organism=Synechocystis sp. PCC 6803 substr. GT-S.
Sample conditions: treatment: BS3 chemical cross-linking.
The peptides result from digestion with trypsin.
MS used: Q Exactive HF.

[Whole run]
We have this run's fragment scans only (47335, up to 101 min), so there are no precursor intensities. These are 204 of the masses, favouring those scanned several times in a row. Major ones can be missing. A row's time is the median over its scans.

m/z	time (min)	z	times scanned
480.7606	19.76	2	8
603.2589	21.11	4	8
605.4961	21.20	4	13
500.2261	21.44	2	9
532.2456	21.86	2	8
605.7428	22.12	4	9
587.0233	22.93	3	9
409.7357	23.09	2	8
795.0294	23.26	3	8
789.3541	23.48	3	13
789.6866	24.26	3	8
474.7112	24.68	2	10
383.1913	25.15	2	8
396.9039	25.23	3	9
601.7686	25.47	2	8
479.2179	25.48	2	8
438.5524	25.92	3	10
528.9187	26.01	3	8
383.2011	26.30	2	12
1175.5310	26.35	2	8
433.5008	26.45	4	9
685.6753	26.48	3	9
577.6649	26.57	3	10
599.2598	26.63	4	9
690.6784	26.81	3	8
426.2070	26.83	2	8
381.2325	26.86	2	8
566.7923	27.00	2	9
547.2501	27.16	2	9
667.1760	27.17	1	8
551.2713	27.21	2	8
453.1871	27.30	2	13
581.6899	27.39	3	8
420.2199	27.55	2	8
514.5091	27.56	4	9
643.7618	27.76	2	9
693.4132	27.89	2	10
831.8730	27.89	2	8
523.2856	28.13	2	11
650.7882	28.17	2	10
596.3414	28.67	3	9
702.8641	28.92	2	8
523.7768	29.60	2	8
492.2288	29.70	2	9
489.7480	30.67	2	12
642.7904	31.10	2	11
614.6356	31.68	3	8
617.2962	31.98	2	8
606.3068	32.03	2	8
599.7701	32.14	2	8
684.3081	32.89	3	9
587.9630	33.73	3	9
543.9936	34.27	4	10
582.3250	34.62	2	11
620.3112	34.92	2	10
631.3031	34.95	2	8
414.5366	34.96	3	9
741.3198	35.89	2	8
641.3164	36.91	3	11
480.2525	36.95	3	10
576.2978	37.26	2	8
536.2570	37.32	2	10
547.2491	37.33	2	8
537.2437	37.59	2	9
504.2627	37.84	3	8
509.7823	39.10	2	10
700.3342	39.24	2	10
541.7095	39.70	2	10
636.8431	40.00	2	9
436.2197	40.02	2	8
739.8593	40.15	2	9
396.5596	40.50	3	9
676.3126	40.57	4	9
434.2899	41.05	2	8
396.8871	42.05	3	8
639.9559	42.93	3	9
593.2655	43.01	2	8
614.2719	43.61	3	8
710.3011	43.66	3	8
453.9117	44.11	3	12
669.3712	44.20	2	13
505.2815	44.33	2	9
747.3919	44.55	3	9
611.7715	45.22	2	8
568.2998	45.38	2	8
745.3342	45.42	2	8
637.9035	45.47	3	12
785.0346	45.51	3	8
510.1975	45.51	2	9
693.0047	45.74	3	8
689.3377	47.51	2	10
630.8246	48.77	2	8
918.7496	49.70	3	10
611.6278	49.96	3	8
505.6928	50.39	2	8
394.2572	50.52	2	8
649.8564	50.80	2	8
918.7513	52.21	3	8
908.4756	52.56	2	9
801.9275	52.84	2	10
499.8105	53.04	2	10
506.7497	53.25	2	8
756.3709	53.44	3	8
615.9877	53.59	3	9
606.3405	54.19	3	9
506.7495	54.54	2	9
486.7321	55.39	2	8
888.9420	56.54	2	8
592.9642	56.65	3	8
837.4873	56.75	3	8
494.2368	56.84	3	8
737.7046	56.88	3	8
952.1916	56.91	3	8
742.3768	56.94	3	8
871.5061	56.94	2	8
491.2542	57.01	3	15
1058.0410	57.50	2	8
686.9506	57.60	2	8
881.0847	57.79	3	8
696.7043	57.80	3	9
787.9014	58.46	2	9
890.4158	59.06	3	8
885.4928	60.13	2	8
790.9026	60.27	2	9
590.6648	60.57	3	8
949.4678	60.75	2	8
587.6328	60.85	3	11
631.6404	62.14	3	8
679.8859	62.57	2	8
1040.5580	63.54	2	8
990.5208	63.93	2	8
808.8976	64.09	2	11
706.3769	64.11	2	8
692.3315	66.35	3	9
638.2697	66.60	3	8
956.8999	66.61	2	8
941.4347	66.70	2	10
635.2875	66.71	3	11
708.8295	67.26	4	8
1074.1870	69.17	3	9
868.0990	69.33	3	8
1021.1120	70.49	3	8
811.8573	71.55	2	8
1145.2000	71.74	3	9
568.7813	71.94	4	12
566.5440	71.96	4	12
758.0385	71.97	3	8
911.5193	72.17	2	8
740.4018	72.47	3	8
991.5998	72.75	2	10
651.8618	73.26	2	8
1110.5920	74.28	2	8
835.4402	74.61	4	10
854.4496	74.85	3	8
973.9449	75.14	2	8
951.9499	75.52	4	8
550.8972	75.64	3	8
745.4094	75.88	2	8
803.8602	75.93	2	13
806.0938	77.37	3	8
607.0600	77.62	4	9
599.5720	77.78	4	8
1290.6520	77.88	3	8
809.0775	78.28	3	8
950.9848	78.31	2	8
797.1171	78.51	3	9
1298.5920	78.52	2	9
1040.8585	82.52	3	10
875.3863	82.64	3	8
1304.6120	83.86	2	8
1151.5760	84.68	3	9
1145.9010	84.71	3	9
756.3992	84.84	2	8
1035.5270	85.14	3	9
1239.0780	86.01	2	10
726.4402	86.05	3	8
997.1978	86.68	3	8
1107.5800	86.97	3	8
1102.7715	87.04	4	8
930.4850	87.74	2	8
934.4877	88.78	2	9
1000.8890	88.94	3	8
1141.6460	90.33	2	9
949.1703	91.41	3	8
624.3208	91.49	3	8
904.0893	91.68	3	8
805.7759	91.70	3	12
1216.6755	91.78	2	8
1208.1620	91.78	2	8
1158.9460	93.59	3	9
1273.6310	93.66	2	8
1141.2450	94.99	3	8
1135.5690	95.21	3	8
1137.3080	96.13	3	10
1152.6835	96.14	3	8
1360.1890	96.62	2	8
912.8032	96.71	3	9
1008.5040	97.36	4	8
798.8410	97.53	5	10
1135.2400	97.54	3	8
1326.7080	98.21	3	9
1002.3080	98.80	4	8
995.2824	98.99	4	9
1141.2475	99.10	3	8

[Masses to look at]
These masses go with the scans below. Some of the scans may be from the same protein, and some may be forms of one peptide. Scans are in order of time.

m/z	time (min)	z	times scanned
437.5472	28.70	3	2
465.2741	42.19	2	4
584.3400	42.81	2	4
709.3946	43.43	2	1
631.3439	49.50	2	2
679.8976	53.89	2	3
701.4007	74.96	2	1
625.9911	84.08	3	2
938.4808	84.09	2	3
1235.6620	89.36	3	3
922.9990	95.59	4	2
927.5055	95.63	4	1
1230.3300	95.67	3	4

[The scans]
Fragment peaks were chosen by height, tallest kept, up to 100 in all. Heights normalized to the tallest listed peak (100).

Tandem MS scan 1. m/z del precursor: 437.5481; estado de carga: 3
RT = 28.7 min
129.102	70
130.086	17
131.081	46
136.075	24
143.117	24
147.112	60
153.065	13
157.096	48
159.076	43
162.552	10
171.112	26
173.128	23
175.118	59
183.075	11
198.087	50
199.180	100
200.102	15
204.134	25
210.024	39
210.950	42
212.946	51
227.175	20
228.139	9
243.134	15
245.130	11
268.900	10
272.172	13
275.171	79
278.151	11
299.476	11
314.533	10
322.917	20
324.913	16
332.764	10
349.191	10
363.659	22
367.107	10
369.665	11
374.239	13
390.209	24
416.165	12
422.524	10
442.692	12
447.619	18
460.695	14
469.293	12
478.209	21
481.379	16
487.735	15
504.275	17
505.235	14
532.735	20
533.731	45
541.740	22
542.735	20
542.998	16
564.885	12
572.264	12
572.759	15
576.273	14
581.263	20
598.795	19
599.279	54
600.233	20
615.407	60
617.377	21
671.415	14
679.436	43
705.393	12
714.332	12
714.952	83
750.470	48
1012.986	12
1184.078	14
Assignment: IIEAQGVADSQR and an aluminium ion in place of three protons (+23.958 Da), position not fixed by the fragments - 90%
Ion assignments: 175.118 y1+, 199.180 a2+, 227.175 b2+, 369.665 y7-H2O++, 390.209 y3+, 442.692 y8++, 478.209 y9++, 533.731 y10-H2O++, 542.735 y10++, 599.279 y11++, 600.233 y5+

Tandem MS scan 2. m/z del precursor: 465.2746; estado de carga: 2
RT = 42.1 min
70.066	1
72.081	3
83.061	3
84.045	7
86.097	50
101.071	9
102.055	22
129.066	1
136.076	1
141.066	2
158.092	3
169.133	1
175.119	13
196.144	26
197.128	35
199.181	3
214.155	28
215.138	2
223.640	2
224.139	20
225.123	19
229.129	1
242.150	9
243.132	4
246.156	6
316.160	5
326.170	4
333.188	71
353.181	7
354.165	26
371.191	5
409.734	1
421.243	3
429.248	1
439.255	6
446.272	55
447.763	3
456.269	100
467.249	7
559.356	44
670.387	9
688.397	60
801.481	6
Assignment: QLELISAR - 99%
Ion assignments: 84.045 E-H2O immonium, 86.097 L/I immonium, 101.071 a1+, 102.055 E immonium, 158.092 y1-NH3+, 175.119 y1+, 214.155 a2+, 215.138 LE-CO internal, 223.640 y4++, 224.139 b2-H2O+, 225.123 b2-NH3+, 229.129 y2-NH3+, 242.150 b2+, 243.132 LE internal, 246.156 y2+, 316.160 y3-NH3+, 333.188 y3+, 353.181 b3-H2O+, 354.165 b3-NH3+, 371.191 b3+, 429.248 y4-NH3+, 446.272 y4+, 456.269 p-H2O++, 467.249 b4-NH3+, 559.356 y5+, 670.387 y6-H2O+, 688.397 y6+, 801.481 y7+

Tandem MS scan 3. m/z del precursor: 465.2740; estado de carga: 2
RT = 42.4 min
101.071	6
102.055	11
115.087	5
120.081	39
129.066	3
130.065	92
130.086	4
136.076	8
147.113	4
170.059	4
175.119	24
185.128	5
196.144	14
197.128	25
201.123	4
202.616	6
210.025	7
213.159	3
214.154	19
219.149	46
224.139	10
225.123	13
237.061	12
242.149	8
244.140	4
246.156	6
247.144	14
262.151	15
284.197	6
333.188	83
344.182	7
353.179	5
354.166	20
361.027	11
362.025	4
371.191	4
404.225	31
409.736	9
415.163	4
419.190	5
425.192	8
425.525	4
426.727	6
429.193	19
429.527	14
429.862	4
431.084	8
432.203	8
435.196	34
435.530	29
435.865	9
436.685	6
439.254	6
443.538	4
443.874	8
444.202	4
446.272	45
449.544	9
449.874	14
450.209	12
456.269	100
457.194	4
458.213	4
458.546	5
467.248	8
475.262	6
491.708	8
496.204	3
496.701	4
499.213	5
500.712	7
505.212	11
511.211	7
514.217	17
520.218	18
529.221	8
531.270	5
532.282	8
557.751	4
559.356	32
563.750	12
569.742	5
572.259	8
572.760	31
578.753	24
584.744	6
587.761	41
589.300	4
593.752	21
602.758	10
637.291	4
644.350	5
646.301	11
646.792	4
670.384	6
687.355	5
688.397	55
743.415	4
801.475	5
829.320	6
The same precursor as scan 2 and at about the same time. Recurring here: scan 2's b3+, y1+, y2+, y3+, y4+, y5+, y6+ and y7+.
Assignment: QLELISAR - 99%
Ion assignments: 101.071 a1+, 102.055 E immonium, 175.119 y1+, 214.154 a2+, 224.139 b2-H2O+, 225.123 b2-NH3+, 242.149 b2+, 246.156 y2+, 333.188 y3+, 353.179 b3-H2O+, 354.166 b3-NH3+, 371.191 b3+, 446.272 y4+, 456.269 p-H2O++, 467.248 b4-NH3+, 559.356 y5+, 670.384 y6-H2O+, 688.397 y6+, 801.475 y7+

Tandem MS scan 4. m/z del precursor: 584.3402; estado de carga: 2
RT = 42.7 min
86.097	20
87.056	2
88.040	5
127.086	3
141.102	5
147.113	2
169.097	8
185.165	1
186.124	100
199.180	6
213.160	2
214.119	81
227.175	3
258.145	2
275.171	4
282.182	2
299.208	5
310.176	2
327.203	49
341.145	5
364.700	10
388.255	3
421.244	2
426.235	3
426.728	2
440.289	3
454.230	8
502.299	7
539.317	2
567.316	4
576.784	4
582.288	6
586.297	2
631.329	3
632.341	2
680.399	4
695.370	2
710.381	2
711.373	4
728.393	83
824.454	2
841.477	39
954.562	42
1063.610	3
Assignment: NVILPENIQK - 99%
Ion assignments: 86.097 L/I immonium, 87.056 a1+, 147.113 y1+, 185.165 VI-CO internal, 186.124 a2+, 199.180 IL-CO internal, 213.160 VI internal, 214.119 b2+, 227.175 IL internal, 258.145 y2-NH3+, 275.171 y2+, 299.208 a3+, 310.176 b3-NH3+, 327.203 b3+, 341.145 PEN internal, 364.700 y6++, 388.255 y3+, 421.244 y7++, 440.289 b4+, 454.230 LPEN internal, 502.299 y4+, 582.288 PENIQ internal, 710.381 y6-H2O+, 711.373 y6-NH3+, 728.393 y6+, 824.454 y7-NH3+, 841.477 y7+, 954.562 y8+

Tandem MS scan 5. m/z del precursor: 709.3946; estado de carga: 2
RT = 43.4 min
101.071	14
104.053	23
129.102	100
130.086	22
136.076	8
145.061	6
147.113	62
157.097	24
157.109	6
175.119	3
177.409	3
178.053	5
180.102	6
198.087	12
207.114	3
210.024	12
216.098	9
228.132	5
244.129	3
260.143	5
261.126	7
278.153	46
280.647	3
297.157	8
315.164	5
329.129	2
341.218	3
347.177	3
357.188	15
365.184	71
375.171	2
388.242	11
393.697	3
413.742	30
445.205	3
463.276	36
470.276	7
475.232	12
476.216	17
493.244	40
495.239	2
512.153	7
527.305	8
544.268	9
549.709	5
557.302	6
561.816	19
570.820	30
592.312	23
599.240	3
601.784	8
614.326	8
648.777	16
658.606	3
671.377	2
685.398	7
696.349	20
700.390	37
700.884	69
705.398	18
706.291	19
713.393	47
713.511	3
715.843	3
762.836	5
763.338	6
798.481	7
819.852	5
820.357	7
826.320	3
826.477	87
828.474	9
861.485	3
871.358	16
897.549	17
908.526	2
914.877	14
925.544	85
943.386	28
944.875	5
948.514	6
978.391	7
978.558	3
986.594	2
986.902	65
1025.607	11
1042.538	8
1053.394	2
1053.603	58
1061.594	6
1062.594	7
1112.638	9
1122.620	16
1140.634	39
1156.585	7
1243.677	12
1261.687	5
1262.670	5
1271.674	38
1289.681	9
Assignment: RAEISGVLVQSMK - 99%
Ion assignments: 101.071 Q immonium, 104.053 M immonium, 129.102 y1-H2O+, 130.086 y1-NH3+, 145.061 SG internal, 147.113 y1+, 157.097 GV internal, 198.087 QS-H2O internal, 216.098 QS internal, 228.132 VQ internal, 244.129 SGV internal, 260.143 y2-H2O+, 261.126 y2-NH3+, 278.153 y2+, 297.157 VQS-H2O internal, 315.164 VQS internal, 341.218 LVQ internal, 347.177 y3-H2O+, 357.188 b3+, 365.184 y3+, 413.742 b8++, 463.276 b9++, 470.276 b4+, 475.232 y4-H2O+, 476.216 y4-NH3+, 493.244 y4+, 527.305 b10++, 557.302 b5+, 561.816 b11-H2O++, 570.820 b11++, 592.312 y5+, 614.326 b6+, 685.398 a7+, 700.390 p-H2O++, 700.884 p-NH3++, 705.398 y6+, 713.393 b7+, 798.481 a8+, 826.477 b8+, 861.485 y8+, 897.549 a9+, 908.526 b9-NH3+, 925.544 b9+, 948.514 y9+, 1025.607 a10+, 1053.603 b10+, 1061.594 y10+, 1062.594 y10+ M+1, 1112.638 a11+, 1122.620 b11-H2O+, 1140.634 b11+, 1243.677 y12-H2O+, 1261.687 y12+, 1271.674 b12+

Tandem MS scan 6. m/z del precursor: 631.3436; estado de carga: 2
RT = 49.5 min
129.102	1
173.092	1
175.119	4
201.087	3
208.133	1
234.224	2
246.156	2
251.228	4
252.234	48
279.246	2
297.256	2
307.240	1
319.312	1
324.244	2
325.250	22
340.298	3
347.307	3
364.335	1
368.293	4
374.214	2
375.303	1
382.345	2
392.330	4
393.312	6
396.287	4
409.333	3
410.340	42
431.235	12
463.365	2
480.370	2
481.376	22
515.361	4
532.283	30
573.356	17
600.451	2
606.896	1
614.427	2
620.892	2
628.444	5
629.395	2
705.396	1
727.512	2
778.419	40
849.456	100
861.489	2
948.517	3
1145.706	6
Against scan 5, the neutral mass is about 156.10 Da lighter. The peaks in common include that scan's y6+, y8+ and y9+. Moved by the same mass: that scan's b3+ to 201.087 (b2+ here).
Assignment: AEISGVLVQSMK - 90%
Ion assignments: 129.102 y1-H2O+, 173.092 a2+, 201.087 b2+, 705.396 y6+, 861.489 y8+, 948.517 y9+

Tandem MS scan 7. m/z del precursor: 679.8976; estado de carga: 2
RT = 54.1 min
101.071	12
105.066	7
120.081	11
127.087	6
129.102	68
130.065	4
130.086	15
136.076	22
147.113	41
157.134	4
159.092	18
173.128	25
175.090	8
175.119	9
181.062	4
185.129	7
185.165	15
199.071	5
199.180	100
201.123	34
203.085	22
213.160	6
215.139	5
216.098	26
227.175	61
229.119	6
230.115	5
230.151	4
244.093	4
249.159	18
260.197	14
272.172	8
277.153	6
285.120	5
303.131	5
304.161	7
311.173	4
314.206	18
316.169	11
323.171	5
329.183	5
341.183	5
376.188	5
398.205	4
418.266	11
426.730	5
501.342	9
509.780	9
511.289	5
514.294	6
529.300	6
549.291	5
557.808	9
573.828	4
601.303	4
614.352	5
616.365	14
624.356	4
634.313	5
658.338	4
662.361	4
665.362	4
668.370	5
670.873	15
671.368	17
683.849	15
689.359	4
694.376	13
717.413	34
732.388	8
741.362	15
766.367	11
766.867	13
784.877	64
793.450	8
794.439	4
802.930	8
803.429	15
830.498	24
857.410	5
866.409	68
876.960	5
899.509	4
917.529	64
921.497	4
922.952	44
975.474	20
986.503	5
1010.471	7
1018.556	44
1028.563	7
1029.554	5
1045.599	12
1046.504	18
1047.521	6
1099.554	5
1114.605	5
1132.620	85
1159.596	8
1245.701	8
Assignment: ILSQSLTDQIIK - 99%
Ion assignments: 101.071 Q immonium, 129.102 y1-H2O+, 130.086 y1-NH3+, 147.113 y1+, 199.180 a2+, 227.175 b2+, 260.197 y2+, 285.120 SQS-H2O internal, 303.131 SQS internal, 311.173 LSQ-H2O internal, 314.206 b3+, 329.183 LSQ internal, 501.342 y4+, 511.289 b5-H2O+, 514.294 y9-H2O++, 529.300 b5+, 557.808 y10-H2O++, 614.352 y11-H2O++, 616.365 y5+, 717.413 y6+, 830.498 y7+, 899.509 y8-H2O+, 917.529 y8+, 986.503 b9+, 1028.563 y9-NH3+, 1045.599 y9+, 1114.605 y10-H2O+, 1132.620 y10+, 1245.701 y11+

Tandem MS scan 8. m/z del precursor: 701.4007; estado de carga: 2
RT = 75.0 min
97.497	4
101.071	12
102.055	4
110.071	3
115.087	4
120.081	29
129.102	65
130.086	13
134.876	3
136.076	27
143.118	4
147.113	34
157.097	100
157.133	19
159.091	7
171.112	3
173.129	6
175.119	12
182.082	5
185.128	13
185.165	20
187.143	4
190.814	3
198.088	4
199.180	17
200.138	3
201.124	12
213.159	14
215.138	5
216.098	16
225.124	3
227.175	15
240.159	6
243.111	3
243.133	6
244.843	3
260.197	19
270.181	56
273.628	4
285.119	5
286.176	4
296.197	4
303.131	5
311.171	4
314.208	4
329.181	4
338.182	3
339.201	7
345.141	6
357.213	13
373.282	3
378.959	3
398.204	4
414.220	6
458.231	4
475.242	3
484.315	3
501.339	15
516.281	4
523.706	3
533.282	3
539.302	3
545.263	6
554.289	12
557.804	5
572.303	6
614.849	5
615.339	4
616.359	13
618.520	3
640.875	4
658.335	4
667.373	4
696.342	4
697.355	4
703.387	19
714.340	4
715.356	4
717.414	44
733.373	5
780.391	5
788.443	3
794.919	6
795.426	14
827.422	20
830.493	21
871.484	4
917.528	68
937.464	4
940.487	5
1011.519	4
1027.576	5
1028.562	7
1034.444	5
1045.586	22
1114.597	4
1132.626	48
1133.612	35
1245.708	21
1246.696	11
Relative to scan 7, this peptide measures about 43.01 Da heavier. The peaks in common include that scan's y4+, y5+, y6+, y7+, y8+, y9+, y10+ and y11+. Moved by the same mass: scan 7's b2+ to 270.181, b3+ to 357.213, b5+ to 572.303.
Assignment: [Carbamyl]-ILSQSLTDQIIK - 85% / other - 15%
Ion assignments: 101.071 Q immonium, 129.102 a1+, 130.086 y1-NH3+, 147.113 y1+, 157.097 b1+, 173.129 LS-CO internal, 187.143 LT-CO internal, 198.088 SQ-H2O internal, 199.180 II-CO internal, 201.124 LS internal, 215.138 LT internal, 216.098 SQ internal, 227.175 II internal, 260.197 y2+, 270.181 b2+, 285.119 SQS-H2O internal, 303.131 SQS internal, 311.171 LSQ-H2O internal, 329.181 LSQ internal, 339.201 b3-H2O+, 345.141 TDQ internal, 357.213 b3+, 373.282 y3+, 484.315 y4-NH3+, 501.339 y4+, 554.289 b5-H2O+, 557.804 y10-H2O++, 572.303 b5+, 614.849 y11-NH3++, 616.359 y5+, 667.373 b6-H2O+, 717.414 y6+, 830.493 y7+, 917.528 y8+, 1011.519 b9-H2O+, 1027.576 y9-H2O+, 1028.562 y9-NH3+, 1045.586 y9+, 1132.626 y10+, 1245.708 y11+

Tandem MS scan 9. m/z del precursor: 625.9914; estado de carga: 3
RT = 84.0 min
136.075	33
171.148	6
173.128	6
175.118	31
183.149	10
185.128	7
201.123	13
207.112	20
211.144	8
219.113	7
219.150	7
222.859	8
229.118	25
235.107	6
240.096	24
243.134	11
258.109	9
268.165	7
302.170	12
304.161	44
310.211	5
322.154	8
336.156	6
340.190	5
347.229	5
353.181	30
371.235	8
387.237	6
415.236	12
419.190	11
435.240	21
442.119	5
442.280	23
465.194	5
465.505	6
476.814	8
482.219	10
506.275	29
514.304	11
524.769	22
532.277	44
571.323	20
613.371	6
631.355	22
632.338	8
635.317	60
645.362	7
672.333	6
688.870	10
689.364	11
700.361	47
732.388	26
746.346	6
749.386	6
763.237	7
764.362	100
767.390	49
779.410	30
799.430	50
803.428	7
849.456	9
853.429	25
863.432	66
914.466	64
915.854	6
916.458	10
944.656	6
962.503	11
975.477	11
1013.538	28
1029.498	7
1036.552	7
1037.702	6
Assignment: EQLEPLGFVVEEALM[Oxidation]R - 99%
Ion assignments: 175.118 y1+, 183.149 PL-CO internal, 185.128 AL internal, 201.123 VE-CO internal, 211.144 PL internal, 229.118 VE internal, 240.096 b2-H2O+, 243.134 LE internal, 258.109 b2+, 268.165 PLG internal, 322.154 y2+, 340.190 LEP internal, 353.181 b3-H2O+, 415.236 PLGF internal, 435.240 y3+, 442.280 y4-CH4SO+, 482.219 b4-H2O+, 506.275 y4+, 514.304 PLGFV internal, 571.323 y5-CH4SO+, 613.371 PLGFVV internal, 635.317 y5+, 688.870 y12++, 700.361 y6-CH4SO+, 746.346 y6-H2O+, 749.386 b7-H2O+, 764.362 y6+, 767.390 b7+, 799.430 y7-CH4SO+, 863.432 y7+, 914.466 b8+, 962.503 y8+, 1013.538 b9+

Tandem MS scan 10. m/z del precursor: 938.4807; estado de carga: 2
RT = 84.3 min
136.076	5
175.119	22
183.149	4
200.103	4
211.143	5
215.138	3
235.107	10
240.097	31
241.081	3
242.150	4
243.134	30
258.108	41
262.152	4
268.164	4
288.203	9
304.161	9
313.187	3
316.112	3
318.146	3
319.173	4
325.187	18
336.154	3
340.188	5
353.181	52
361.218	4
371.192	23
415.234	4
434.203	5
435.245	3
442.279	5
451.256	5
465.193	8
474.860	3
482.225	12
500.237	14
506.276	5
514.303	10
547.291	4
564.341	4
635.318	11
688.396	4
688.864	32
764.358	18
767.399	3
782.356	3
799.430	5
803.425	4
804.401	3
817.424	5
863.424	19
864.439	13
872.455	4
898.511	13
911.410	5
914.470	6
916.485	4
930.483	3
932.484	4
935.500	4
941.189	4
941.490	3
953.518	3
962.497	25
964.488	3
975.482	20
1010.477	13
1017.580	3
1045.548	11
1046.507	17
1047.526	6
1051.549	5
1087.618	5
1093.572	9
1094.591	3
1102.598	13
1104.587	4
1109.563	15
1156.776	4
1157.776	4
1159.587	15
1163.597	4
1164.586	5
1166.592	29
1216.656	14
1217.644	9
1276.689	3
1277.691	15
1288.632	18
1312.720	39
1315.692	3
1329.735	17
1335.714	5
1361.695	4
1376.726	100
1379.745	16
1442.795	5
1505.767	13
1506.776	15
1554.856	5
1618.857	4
Same neutral mass as scan 9, at another charge and at about the same time. Recurring here: that scan's y1+, y3+, y4+, y5+, y6+, y7+, y8+ and y12++.
Assignment: EQLEPLGFVVEEALM[Oxidation]R - 98%
Ion assignments: 175.119 y1+, 183.149 PL-CO internal, 211.143 PL internal, 215.138 LE-CO internal, 240.097 b2-H2O+, 241.081 b2-NH3+, 242.150 QL internal, 243.134 LE internal, 258.108 b2+, 268.164 PLG internal, 340.188 LEP internal, 353.181 b3-H2O+, 371.192 b3+, 415.234 PLGF internal, 435.245 y3+, 442.279 y4-CH4SO+, 482.225 b4-H2O+, 500.237 b4+, 506.276 y4+, 514.303 PLGFV internal, 635.318 y5+, 688.864 y12++, 764.358 y6+, 767.399 b7+, 799.430 y7-CH4SO+, 863.424 y7+, 914.470 b8+, 962.497 y8+, 1094.591 b10-H2O+, 1109.563 y9+, 1166.592 y10+, 1312.720 y12-CH4SO+, 1376.726 y12+, 1505.767 y13+, 1506.776 y13+ M+1, 1554.856 y14-CH4SO+, 1618.857 y14+
Probably co-isolated: SFAQILEANTLDLVVSR (2+), giving 235.107 b2+, 262.152 y2+, 361.218 y3+, 434.203 b4+, 547.291 b5+, 688.396 y6+, 1087.618 y10+, 1216.656 y11+, 1329.735 y12+

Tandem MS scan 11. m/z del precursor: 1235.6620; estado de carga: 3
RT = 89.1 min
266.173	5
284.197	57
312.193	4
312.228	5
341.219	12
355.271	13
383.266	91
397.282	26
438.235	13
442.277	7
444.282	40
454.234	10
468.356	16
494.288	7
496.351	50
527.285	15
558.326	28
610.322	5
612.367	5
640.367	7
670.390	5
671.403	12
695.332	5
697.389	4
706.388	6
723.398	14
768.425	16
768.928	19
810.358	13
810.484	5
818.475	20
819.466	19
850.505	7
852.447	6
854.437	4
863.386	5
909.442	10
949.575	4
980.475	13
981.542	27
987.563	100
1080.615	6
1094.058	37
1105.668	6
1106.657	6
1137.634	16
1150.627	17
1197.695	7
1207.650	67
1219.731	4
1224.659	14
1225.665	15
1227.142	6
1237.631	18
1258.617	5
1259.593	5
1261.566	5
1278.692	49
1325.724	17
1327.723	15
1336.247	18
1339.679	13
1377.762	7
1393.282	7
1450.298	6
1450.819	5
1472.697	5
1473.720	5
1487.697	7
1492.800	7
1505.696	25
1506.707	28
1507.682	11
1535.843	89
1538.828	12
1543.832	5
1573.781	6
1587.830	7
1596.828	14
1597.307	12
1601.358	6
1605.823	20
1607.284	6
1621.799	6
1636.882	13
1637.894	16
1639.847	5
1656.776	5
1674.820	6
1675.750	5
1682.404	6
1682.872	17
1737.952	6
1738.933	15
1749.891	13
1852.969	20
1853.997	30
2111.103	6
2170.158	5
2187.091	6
Assignment: ALVVIPAGEVGVIETM[Oxidation]GTVDTTPLTSGVYFLNPLSK - 99%
Ion assignments: 284.197 b3+, 312.193 TPL internal, 312.228 LVV internal, 355.271 a4+, 383.266 b4+, 444.282 y4+, 468.356 a5+, 496.351 b5+, 558.326 y5+, 671.403 y6+, 768.425 y14++, 768.928 y14++ M+1, 818.475 y7+, 850.505 b9+, 949.575 b10+, 981.542 y8+, 1080.615 y9+, 1105.668 b12+, 1137.634 y10+, 1207.650 y11-NH3+, 1224.659 y11+, 1225.665 y11+ M+1, 1325.724 y12+, 1535.843 y14+, 1596.828 y31-NH3++, 1636.882 y15+, 1637.894 y15+ M+1, 1737.952 y16+, 1852.969 y17+, 2170.158 b22+

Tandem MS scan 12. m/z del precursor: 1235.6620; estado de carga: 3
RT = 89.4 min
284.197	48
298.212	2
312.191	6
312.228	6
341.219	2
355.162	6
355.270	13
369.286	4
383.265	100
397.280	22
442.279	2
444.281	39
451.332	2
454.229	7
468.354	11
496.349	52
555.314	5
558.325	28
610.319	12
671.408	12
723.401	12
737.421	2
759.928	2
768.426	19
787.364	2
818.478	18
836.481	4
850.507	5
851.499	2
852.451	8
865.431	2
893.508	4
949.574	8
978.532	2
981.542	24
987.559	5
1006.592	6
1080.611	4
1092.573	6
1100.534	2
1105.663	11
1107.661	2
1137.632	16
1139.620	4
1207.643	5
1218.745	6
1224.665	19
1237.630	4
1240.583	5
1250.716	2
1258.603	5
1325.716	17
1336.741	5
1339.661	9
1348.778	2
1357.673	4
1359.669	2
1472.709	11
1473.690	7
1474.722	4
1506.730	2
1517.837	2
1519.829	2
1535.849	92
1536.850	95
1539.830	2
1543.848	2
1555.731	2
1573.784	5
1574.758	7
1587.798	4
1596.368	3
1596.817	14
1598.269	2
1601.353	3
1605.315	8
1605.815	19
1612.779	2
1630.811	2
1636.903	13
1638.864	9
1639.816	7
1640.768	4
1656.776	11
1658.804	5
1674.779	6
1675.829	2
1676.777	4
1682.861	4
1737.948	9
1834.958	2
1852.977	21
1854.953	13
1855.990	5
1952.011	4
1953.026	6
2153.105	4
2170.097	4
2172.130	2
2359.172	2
The same precursor as scan 11 and at about the same time. Recurring here: scan 11's y9+, y10+, y11+, y12+, y14+, y14++, y15+ and y16+.
Assignment: ALVVIPAGEVGVIETM[Oxidation]GTVDTTPLTSGVYFLNPLSK - 99%
Ion assignments: 284.197 b3+, 312.191 TPL internal, 312.228 LVV internal, 355.162 PAGE internal, 355.270 a4+, 383.265 b4+, 444.281 y4+, 454.229 PAGEV internal, 468.354 a5+, 496.349 b5+, 555.314 PLTSGV internal, 558.325 y5+, 671.408 y6+, 768.426 y14++, 818.478 y7+, 850.507 b9+, 949.574 b10+, 981.542 y8+, 1006.592 b11+, 1080.611 y9+, 1105.663 b12+, 1137.632 y10+, 1207.643 y11-NH3+, 1218.745 b13+, 1224.665 y11+, 1325.716 y12+, 1517.837 y14-H2O+, 1535.849 y14+, 1536.850 y14+ M+1, 1596.817 y31-NH3++, 1605.315 y31++, 1605.815 y31++ M+1, 1636.903 y15+, 1737.948 y16+, 1834.958 y17-H2O+

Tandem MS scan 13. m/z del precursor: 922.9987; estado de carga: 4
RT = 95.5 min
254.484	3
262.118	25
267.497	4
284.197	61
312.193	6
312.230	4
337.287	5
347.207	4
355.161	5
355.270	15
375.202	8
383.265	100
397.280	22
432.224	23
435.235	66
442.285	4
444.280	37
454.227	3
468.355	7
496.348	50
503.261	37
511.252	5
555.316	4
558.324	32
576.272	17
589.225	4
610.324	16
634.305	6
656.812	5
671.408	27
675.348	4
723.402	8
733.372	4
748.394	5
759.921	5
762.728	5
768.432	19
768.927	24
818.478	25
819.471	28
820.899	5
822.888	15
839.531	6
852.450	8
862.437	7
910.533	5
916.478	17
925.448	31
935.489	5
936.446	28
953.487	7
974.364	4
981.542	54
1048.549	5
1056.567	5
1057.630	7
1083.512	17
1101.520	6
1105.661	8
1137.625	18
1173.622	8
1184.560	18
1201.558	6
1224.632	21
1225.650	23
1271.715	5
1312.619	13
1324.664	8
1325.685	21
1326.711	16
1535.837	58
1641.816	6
Against scan 11, this peptide measures about 16.00 Da lighter. Shared peaks include that scan's y4+, y5+, y6+, y7+, y8+, y10+, y14+ and y14++.
Assignment: ALVVIPAGEVGVIETMGTVDTTPLTSGVYFLNPLSK - 90%
Ion assignments: 284.197 b3+, 312.193 TPL internal, 312.230 LVV internal, 355.161 PAGE internal, 355.270 a4+, 375.202 FLN internal, 383.265 b4+, 444.280 y4+, 454.227 PAGEV internal, 468.355 a5+, 496.348 b5+, 511.252 PAGEVG internal, 555.316 PLTSGV internal, 558.324 y5+, 671.408 y6+, 759.921 y14-NH3++, 768.432 y14++, 768.927 y14++ M+1, 818.478 y7+, 981.542 y8+, 1105.661 b12+, 1137.625 y10+, 1535.837 y14+

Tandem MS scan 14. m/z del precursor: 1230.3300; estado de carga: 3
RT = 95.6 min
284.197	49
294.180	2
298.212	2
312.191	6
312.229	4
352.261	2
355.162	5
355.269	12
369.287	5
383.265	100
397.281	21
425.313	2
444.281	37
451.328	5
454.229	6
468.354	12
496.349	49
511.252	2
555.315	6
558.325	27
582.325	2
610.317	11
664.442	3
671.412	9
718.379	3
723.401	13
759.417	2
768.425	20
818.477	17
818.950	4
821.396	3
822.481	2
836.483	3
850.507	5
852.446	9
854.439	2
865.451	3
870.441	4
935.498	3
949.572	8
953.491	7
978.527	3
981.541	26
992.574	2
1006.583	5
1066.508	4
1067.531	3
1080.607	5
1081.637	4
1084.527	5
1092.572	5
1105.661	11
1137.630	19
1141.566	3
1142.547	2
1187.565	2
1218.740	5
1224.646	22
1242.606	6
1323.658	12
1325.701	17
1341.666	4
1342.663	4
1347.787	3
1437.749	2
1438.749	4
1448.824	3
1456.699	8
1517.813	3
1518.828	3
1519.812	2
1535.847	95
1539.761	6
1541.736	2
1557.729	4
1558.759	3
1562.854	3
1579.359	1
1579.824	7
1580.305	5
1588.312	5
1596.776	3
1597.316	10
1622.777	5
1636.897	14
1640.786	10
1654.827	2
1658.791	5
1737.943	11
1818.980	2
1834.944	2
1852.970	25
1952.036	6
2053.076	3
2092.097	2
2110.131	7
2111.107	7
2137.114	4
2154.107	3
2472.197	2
The same neutral mass as scan 13, at another charge and at about the same time. The peaks in common include scan 13's y4+, y5+, y6+, y7+, y8+, y10+, y14+ and y14++.
Assignment: ALVVIPAGEVGVIETMGTVDTTPLTSGVYFLNPLSK - 99%
Ion assignments: 284.197 b3+, 294.180 TPL-H2O internal, 312.191 TPL internal, 312.229 LVV internal, 355.162 PAGE internal, 355.269 a4+, 383.265 b4+, 425.313 LVVI internal, 444.281 y4+, 454.229 PAGEV internal, 468.354 a5+, 496.349 b5+, 511.252 PAGEVG internal, 555.315 PLTSGV internal, 558.325 y5+, 664.442 b7+, 671.412 y6+, 759.417 y14-H2O++, 768.425 y14++, 818.477 y7+, 818.950 y15++, 850.507 b9+, 949.572 b10+, 981.541 y8+, 1080.607 y9+, 1105.661 b12+, 1137.630 y10+, 1218.740 b13+, 1325.701 y12+, 1347.787 b14+, 1448.824 b15+, 1518.828 y14-NH3+, 1535.847 y14+, 1588.312 y31-H2O++, 1597.316 y31++, 1636.897 b17+, 1737.943 b18+, 1834.944 y17-H2O+, 1852.970 y17+, 1952.036 b20+, 2053.076 b21+, 2092.097 y20-H2O+

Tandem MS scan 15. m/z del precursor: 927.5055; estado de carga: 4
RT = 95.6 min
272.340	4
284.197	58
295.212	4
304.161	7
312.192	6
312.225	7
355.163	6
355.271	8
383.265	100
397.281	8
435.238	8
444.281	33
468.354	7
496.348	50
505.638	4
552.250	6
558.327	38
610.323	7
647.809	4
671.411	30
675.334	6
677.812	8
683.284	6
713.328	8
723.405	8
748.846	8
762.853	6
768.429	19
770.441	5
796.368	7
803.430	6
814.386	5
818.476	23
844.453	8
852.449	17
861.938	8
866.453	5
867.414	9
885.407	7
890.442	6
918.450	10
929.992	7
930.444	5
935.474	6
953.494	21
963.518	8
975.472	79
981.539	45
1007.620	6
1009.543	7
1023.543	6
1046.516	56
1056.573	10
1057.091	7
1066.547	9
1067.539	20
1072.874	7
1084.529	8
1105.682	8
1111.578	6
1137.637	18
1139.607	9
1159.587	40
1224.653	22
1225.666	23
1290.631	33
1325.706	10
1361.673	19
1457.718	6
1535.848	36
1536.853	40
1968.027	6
Assignment: ALVVIPAGEVGVIETM[Oxidation]GTVDTTPLTSGVYFLNPLSK isolated at M+2 - 85% / other - 15%
Ion assignments: 284.197 b3+, 312.192 TPL internal, 312.225 LVV internal, 355.163 PAGE internal, 355.271 a4+, 383.265 b4+, 444.281 y4+, 468.354 a5+, 496.348 b5+, 558.327 y5+, 671.411 y6+, 768.429 y14++, 818.476 y7+, 963.518 y8-H2O+, 981.539 y8+, 1137.637 y10+, 1224.653 y11+, 1225.666 y11+ M+1, 1325.706 y12+, 1535.848 y14+, 1536.853 y14+ M+1, 1968.027 b20+

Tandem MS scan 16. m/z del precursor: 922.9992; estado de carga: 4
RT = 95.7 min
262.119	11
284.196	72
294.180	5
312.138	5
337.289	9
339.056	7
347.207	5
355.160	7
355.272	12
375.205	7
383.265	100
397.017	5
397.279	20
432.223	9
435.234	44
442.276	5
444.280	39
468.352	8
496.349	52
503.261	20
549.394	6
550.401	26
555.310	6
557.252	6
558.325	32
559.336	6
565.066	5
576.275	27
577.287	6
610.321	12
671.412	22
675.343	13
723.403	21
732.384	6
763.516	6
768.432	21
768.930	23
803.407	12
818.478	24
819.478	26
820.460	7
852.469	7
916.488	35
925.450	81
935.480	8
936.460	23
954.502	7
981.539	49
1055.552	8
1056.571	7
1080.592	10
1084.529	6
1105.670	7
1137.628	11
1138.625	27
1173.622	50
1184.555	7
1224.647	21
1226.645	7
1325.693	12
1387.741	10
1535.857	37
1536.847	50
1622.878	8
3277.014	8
Same neutral mass as scan 14, at another charge and at about the same time. The peaks in common include that scan's y6+, y7+, y8+, y9+, y10+, y12+, y14+ and y14++.
Assignment: ALVVIPAGEVGVIETMGTVDTTPLTSGVYFLNPLSK - 90%
Ion assignments: 284.196 b3+, 355.160 PAGE internal, 355.272 a4+, 375.205 FLN internal, 383.265 b4+, 444.280 y4+, 468.352 a5+, 496.349 b5+, 555.310 PLTSGV internal, 558.325 y5+, 671.412 y6+, 768.432 y14++, 768.930 y14++ M+1, 818.478 y7+, 981.539 y8+, 1055.552 y20++, 1080.592 y9+, 1105.670 b12+, 1137.628 y10+, 1224.647 y11+, 1325.693 y12+, 1535.857 y14+

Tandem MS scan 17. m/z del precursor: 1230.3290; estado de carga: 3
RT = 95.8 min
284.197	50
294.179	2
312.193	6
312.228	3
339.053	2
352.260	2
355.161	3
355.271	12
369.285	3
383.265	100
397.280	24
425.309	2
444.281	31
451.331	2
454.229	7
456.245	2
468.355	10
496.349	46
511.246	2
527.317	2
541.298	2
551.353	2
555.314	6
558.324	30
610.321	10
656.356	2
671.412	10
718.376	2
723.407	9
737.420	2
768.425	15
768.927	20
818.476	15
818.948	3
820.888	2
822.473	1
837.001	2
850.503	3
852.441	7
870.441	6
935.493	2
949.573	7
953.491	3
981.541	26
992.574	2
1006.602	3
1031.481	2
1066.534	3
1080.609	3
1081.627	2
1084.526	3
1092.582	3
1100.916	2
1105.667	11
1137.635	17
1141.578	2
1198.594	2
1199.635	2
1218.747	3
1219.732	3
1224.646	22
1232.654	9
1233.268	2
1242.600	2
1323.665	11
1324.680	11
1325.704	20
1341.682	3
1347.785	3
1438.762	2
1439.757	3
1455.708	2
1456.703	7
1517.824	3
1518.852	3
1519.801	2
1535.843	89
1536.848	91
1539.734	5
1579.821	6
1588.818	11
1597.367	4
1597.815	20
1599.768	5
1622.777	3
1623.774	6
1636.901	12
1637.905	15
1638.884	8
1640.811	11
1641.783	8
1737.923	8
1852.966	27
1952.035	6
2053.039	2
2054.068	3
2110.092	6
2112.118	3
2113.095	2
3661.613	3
Same neutral mass as scan 13, in a different charge state and at about the same time. The peaks in common include scan 13's y4+, y5+, y6+, y7+, y8+, y10+, y14+ and y14++.
Assignment: ALVVIPAGEVGVIETMGTVDTTPLTSGVYFLNPLSK - 99%
Ion assignments: 284.197 b3+, 294.179 TPL-H2O internal, 312.193 TPL internal, 312.228 LVV internal, 355.161 PAGE internal, 355.271 a4+, 383.265 b4+, 425.309 LVVI internal, 444.281 y4+, 454.229 PAGEV internal, 456.245 PLTSG internal, 468.355 a5+, 496.349 b5+, 541.298 y5-NH3+, 555.314 PLTSGV internal, 558.324 y5+, 671.412 y6+, 768.425 y14++, 768.927 y14++ M+1, 818.476 y7+, 818.948 y15++, 850.503 b9+, 949.573 b10+, 981.541 y8+, 1006.602 b11+, 1080.609 y9+, 1105.667 b12+, 1137.635 y10+, 1218.747 b13+, 1325.704 y12+, 1347.785 b14+, 1517.824 y14-H2O+, 1535.843 y14+, 1536.848 y14+ M+1, 1588.818 y31-NH3++, 1636.901 b17+, 1637.905 b17+ M+1, 1852.966 y17+, 1952.035 b20+, 2110.092 y20+

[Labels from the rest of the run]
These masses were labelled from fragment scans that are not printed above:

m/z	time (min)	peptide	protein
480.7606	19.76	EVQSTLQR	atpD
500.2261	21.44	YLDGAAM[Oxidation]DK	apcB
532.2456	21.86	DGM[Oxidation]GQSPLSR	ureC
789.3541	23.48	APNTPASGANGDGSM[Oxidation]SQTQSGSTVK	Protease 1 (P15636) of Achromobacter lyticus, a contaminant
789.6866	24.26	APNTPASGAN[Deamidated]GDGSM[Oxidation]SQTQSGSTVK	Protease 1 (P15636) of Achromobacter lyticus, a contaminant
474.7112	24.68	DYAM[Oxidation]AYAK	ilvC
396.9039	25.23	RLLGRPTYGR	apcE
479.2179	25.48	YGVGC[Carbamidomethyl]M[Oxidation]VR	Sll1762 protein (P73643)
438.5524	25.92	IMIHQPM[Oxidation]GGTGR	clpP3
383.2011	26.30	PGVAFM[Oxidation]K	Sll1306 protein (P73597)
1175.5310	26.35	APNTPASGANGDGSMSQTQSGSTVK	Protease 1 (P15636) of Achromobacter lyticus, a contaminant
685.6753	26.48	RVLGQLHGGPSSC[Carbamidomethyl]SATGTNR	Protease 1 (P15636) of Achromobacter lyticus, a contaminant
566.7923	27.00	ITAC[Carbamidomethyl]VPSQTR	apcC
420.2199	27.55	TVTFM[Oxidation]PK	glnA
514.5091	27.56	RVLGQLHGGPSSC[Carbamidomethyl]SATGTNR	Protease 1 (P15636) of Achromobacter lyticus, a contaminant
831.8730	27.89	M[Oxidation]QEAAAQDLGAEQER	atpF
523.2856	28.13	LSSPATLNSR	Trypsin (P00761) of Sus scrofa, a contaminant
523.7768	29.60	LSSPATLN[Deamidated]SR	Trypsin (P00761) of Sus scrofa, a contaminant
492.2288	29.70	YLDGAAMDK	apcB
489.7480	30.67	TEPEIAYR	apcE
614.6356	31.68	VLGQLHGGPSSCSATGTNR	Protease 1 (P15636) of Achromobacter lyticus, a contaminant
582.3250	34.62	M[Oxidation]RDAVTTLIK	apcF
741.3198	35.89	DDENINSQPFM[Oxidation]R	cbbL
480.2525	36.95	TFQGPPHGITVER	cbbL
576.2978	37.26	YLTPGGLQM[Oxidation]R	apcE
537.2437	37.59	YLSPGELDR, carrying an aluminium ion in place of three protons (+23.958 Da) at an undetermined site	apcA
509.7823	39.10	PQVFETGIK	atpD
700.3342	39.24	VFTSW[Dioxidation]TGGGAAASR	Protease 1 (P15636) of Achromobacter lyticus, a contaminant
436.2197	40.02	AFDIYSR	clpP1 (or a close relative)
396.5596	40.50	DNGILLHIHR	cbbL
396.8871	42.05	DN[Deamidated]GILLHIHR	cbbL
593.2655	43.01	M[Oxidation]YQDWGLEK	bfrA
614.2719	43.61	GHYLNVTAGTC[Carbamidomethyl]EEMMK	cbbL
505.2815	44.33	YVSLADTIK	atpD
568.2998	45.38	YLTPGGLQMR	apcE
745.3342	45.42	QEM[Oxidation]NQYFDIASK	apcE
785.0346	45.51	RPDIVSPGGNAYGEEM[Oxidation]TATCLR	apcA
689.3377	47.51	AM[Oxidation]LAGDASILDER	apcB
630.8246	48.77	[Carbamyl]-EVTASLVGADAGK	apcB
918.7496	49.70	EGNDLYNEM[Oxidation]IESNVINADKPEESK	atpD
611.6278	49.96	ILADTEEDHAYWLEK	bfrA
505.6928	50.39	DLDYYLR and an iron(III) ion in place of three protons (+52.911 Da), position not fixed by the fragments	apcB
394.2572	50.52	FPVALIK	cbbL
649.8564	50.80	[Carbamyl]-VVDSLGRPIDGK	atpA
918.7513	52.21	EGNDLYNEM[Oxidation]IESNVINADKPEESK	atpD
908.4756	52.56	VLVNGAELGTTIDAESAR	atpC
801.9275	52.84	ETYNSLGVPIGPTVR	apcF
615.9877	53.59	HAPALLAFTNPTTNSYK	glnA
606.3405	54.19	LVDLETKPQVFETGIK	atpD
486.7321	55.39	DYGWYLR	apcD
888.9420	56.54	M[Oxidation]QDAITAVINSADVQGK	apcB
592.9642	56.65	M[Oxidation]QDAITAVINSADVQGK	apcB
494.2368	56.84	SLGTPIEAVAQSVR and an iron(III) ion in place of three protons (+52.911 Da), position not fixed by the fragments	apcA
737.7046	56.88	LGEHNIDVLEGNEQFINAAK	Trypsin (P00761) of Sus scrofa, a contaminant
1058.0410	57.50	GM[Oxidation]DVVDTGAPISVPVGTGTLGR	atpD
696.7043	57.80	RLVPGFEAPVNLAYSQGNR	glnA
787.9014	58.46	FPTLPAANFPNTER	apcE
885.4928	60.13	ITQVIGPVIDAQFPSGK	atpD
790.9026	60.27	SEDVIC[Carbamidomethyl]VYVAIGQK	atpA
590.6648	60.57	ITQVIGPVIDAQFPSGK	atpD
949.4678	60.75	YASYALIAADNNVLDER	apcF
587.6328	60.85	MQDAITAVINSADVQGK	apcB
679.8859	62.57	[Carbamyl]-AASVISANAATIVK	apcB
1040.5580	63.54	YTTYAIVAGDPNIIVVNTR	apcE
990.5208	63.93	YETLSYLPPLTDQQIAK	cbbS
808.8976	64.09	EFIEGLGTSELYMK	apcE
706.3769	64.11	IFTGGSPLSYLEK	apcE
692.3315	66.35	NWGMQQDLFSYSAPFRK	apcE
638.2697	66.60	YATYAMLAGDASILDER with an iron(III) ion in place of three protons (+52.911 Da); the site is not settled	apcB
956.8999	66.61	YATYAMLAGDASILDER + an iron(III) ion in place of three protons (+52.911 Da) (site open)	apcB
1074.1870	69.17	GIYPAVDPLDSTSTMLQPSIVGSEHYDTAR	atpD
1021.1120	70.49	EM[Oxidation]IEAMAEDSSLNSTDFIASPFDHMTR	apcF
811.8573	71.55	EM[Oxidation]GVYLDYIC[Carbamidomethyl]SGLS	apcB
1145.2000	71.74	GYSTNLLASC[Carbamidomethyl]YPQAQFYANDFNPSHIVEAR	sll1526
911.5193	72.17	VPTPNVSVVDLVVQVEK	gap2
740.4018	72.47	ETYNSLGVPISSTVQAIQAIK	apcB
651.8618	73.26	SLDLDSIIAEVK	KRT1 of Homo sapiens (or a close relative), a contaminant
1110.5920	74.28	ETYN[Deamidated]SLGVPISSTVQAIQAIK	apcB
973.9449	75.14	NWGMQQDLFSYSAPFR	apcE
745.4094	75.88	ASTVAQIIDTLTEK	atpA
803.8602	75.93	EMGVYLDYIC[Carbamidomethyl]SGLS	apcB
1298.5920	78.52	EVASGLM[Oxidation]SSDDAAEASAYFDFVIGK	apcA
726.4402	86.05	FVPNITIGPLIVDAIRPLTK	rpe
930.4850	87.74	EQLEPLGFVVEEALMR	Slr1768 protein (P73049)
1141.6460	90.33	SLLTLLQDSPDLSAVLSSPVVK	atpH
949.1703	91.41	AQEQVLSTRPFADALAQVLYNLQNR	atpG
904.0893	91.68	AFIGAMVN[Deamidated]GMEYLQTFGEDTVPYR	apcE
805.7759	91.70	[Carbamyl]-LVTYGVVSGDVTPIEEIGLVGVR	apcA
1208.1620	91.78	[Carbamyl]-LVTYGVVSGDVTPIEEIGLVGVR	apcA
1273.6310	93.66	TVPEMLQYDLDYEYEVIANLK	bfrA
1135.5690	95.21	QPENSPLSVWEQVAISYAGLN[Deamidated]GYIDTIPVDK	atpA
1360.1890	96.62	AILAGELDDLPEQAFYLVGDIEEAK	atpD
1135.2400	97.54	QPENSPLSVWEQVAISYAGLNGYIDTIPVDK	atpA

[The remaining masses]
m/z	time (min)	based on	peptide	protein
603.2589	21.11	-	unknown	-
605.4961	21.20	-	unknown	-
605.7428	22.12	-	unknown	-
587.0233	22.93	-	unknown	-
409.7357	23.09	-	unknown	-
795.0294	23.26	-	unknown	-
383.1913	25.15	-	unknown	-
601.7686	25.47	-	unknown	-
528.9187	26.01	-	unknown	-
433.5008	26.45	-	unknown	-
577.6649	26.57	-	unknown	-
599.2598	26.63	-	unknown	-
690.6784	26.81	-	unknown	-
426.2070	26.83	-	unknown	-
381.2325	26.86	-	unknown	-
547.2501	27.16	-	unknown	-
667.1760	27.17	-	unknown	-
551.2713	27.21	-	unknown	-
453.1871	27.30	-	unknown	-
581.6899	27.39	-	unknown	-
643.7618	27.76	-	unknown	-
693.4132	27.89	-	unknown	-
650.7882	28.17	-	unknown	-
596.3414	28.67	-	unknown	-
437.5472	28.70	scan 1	IIEAQGVADSQR + an aluminium ion in place of three protons (+23.958 Da) (site open)	Slr1768 protein (P73049)
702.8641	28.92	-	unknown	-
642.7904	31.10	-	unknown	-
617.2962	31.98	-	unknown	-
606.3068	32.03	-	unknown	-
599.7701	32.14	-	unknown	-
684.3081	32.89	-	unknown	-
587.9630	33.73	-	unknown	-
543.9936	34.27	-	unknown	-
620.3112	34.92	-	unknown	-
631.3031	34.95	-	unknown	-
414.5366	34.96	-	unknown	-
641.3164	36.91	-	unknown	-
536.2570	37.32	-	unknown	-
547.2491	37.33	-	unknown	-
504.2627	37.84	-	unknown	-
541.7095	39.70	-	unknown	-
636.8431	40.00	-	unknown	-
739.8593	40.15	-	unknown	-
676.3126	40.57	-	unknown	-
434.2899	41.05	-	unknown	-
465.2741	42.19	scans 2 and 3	QLELISAR	Slr1768 protein (P73049)
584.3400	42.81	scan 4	NVILPENIQK	Slr1768 protein (P73049)
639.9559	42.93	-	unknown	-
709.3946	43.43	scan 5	RAEISGVLVQSMK	Slr1768 protein (P73049)
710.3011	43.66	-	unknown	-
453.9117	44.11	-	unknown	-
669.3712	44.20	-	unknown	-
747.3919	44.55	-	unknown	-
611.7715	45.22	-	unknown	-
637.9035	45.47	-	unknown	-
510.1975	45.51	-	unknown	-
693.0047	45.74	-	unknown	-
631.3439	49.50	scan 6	AEISGVLVQSMK	Slr1768 protein (P73049)
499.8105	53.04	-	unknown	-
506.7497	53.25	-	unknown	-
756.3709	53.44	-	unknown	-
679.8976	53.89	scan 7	ILSQSLTDQIIK	Slr1768 protein (P73049)
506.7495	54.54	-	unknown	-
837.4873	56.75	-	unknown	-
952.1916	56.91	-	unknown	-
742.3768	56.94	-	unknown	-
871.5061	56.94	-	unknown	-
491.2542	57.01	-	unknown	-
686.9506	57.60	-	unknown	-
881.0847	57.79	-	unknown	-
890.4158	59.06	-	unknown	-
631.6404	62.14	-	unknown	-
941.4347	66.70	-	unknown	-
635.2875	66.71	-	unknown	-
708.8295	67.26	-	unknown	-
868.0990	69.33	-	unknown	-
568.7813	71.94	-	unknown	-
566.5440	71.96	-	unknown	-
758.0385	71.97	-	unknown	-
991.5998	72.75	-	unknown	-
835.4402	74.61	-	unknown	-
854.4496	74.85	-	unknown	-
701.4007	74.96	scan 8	[Carbamyl]-ILSQSLTDQIIK	Slr1768 protein (P73049)
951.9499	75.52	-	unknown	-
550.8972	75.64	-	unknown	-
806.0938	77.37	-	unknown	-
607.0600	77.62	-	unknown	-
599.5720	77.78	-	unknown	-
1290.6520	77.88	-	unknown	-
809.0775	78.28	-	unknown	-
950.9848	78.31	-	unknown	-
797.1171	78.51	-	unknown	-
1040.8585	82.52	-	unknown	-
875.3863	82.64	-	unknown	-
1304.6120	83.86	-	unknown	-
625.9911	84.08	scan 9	EQLEPLGFVVEEALM[Oxidation]R	Slr1768 protein (P73049)
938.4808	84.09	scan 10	EQLEPLGFVVEEALM[Oxidation]R	Slr1768 protein (P73049)
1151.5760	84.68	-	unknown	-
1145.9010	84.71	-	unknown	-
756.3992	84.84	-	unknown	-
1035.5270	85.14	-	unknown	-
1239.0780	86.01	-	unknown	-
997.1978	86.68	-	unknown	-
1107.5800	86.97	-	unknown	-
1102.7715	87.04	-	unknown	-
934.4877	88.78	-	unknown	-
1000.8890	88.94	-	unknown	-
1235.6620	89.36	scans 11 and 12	ALVVIPAGEVGVIETM[Oxidation]GTVDTTPLTSGVYFLNPLSK	Slr1768 protein (P73049)
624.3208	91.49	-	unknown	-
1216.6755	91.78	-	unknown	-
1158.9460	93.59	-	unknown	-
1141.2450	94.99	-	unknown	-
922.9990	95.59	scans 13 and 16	ALVVIPAGEVGVIETMGTVDTTPLTSGVYFLNPLSK	Slr1768 protein (P73049)
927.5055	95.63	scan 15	ALVVIPAGEVGVIETM[Oxidation]GTVDTTPLTSGVYFLNPLSK isolated at M+2	Slr1768 protein (P73049)
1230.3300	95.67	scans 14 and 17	ALVVIPAGEVGVIETMGTVDTTPLTSGVYFLNPLSK	Slr1768 protein (P73049)
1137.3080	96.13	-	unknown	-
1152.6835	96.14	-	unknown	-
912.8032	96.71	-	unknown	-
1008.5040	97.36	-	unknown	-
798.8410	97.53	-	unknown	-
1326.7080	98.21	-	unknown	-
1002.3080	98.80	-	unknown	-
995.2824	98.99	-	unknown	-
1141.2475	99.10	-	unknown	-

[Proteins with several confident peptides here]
- Scans 1, 2, 3, 4, 5, 6, 7, 8, 9, 10, 11, 12, 13, 14, 15, 16 and 17: 8 peptides of Slr1768 protein (slr1768, P73049). These scans cover residues 55-90, 172-210, 226-233 and 240-263 of its 298 residues.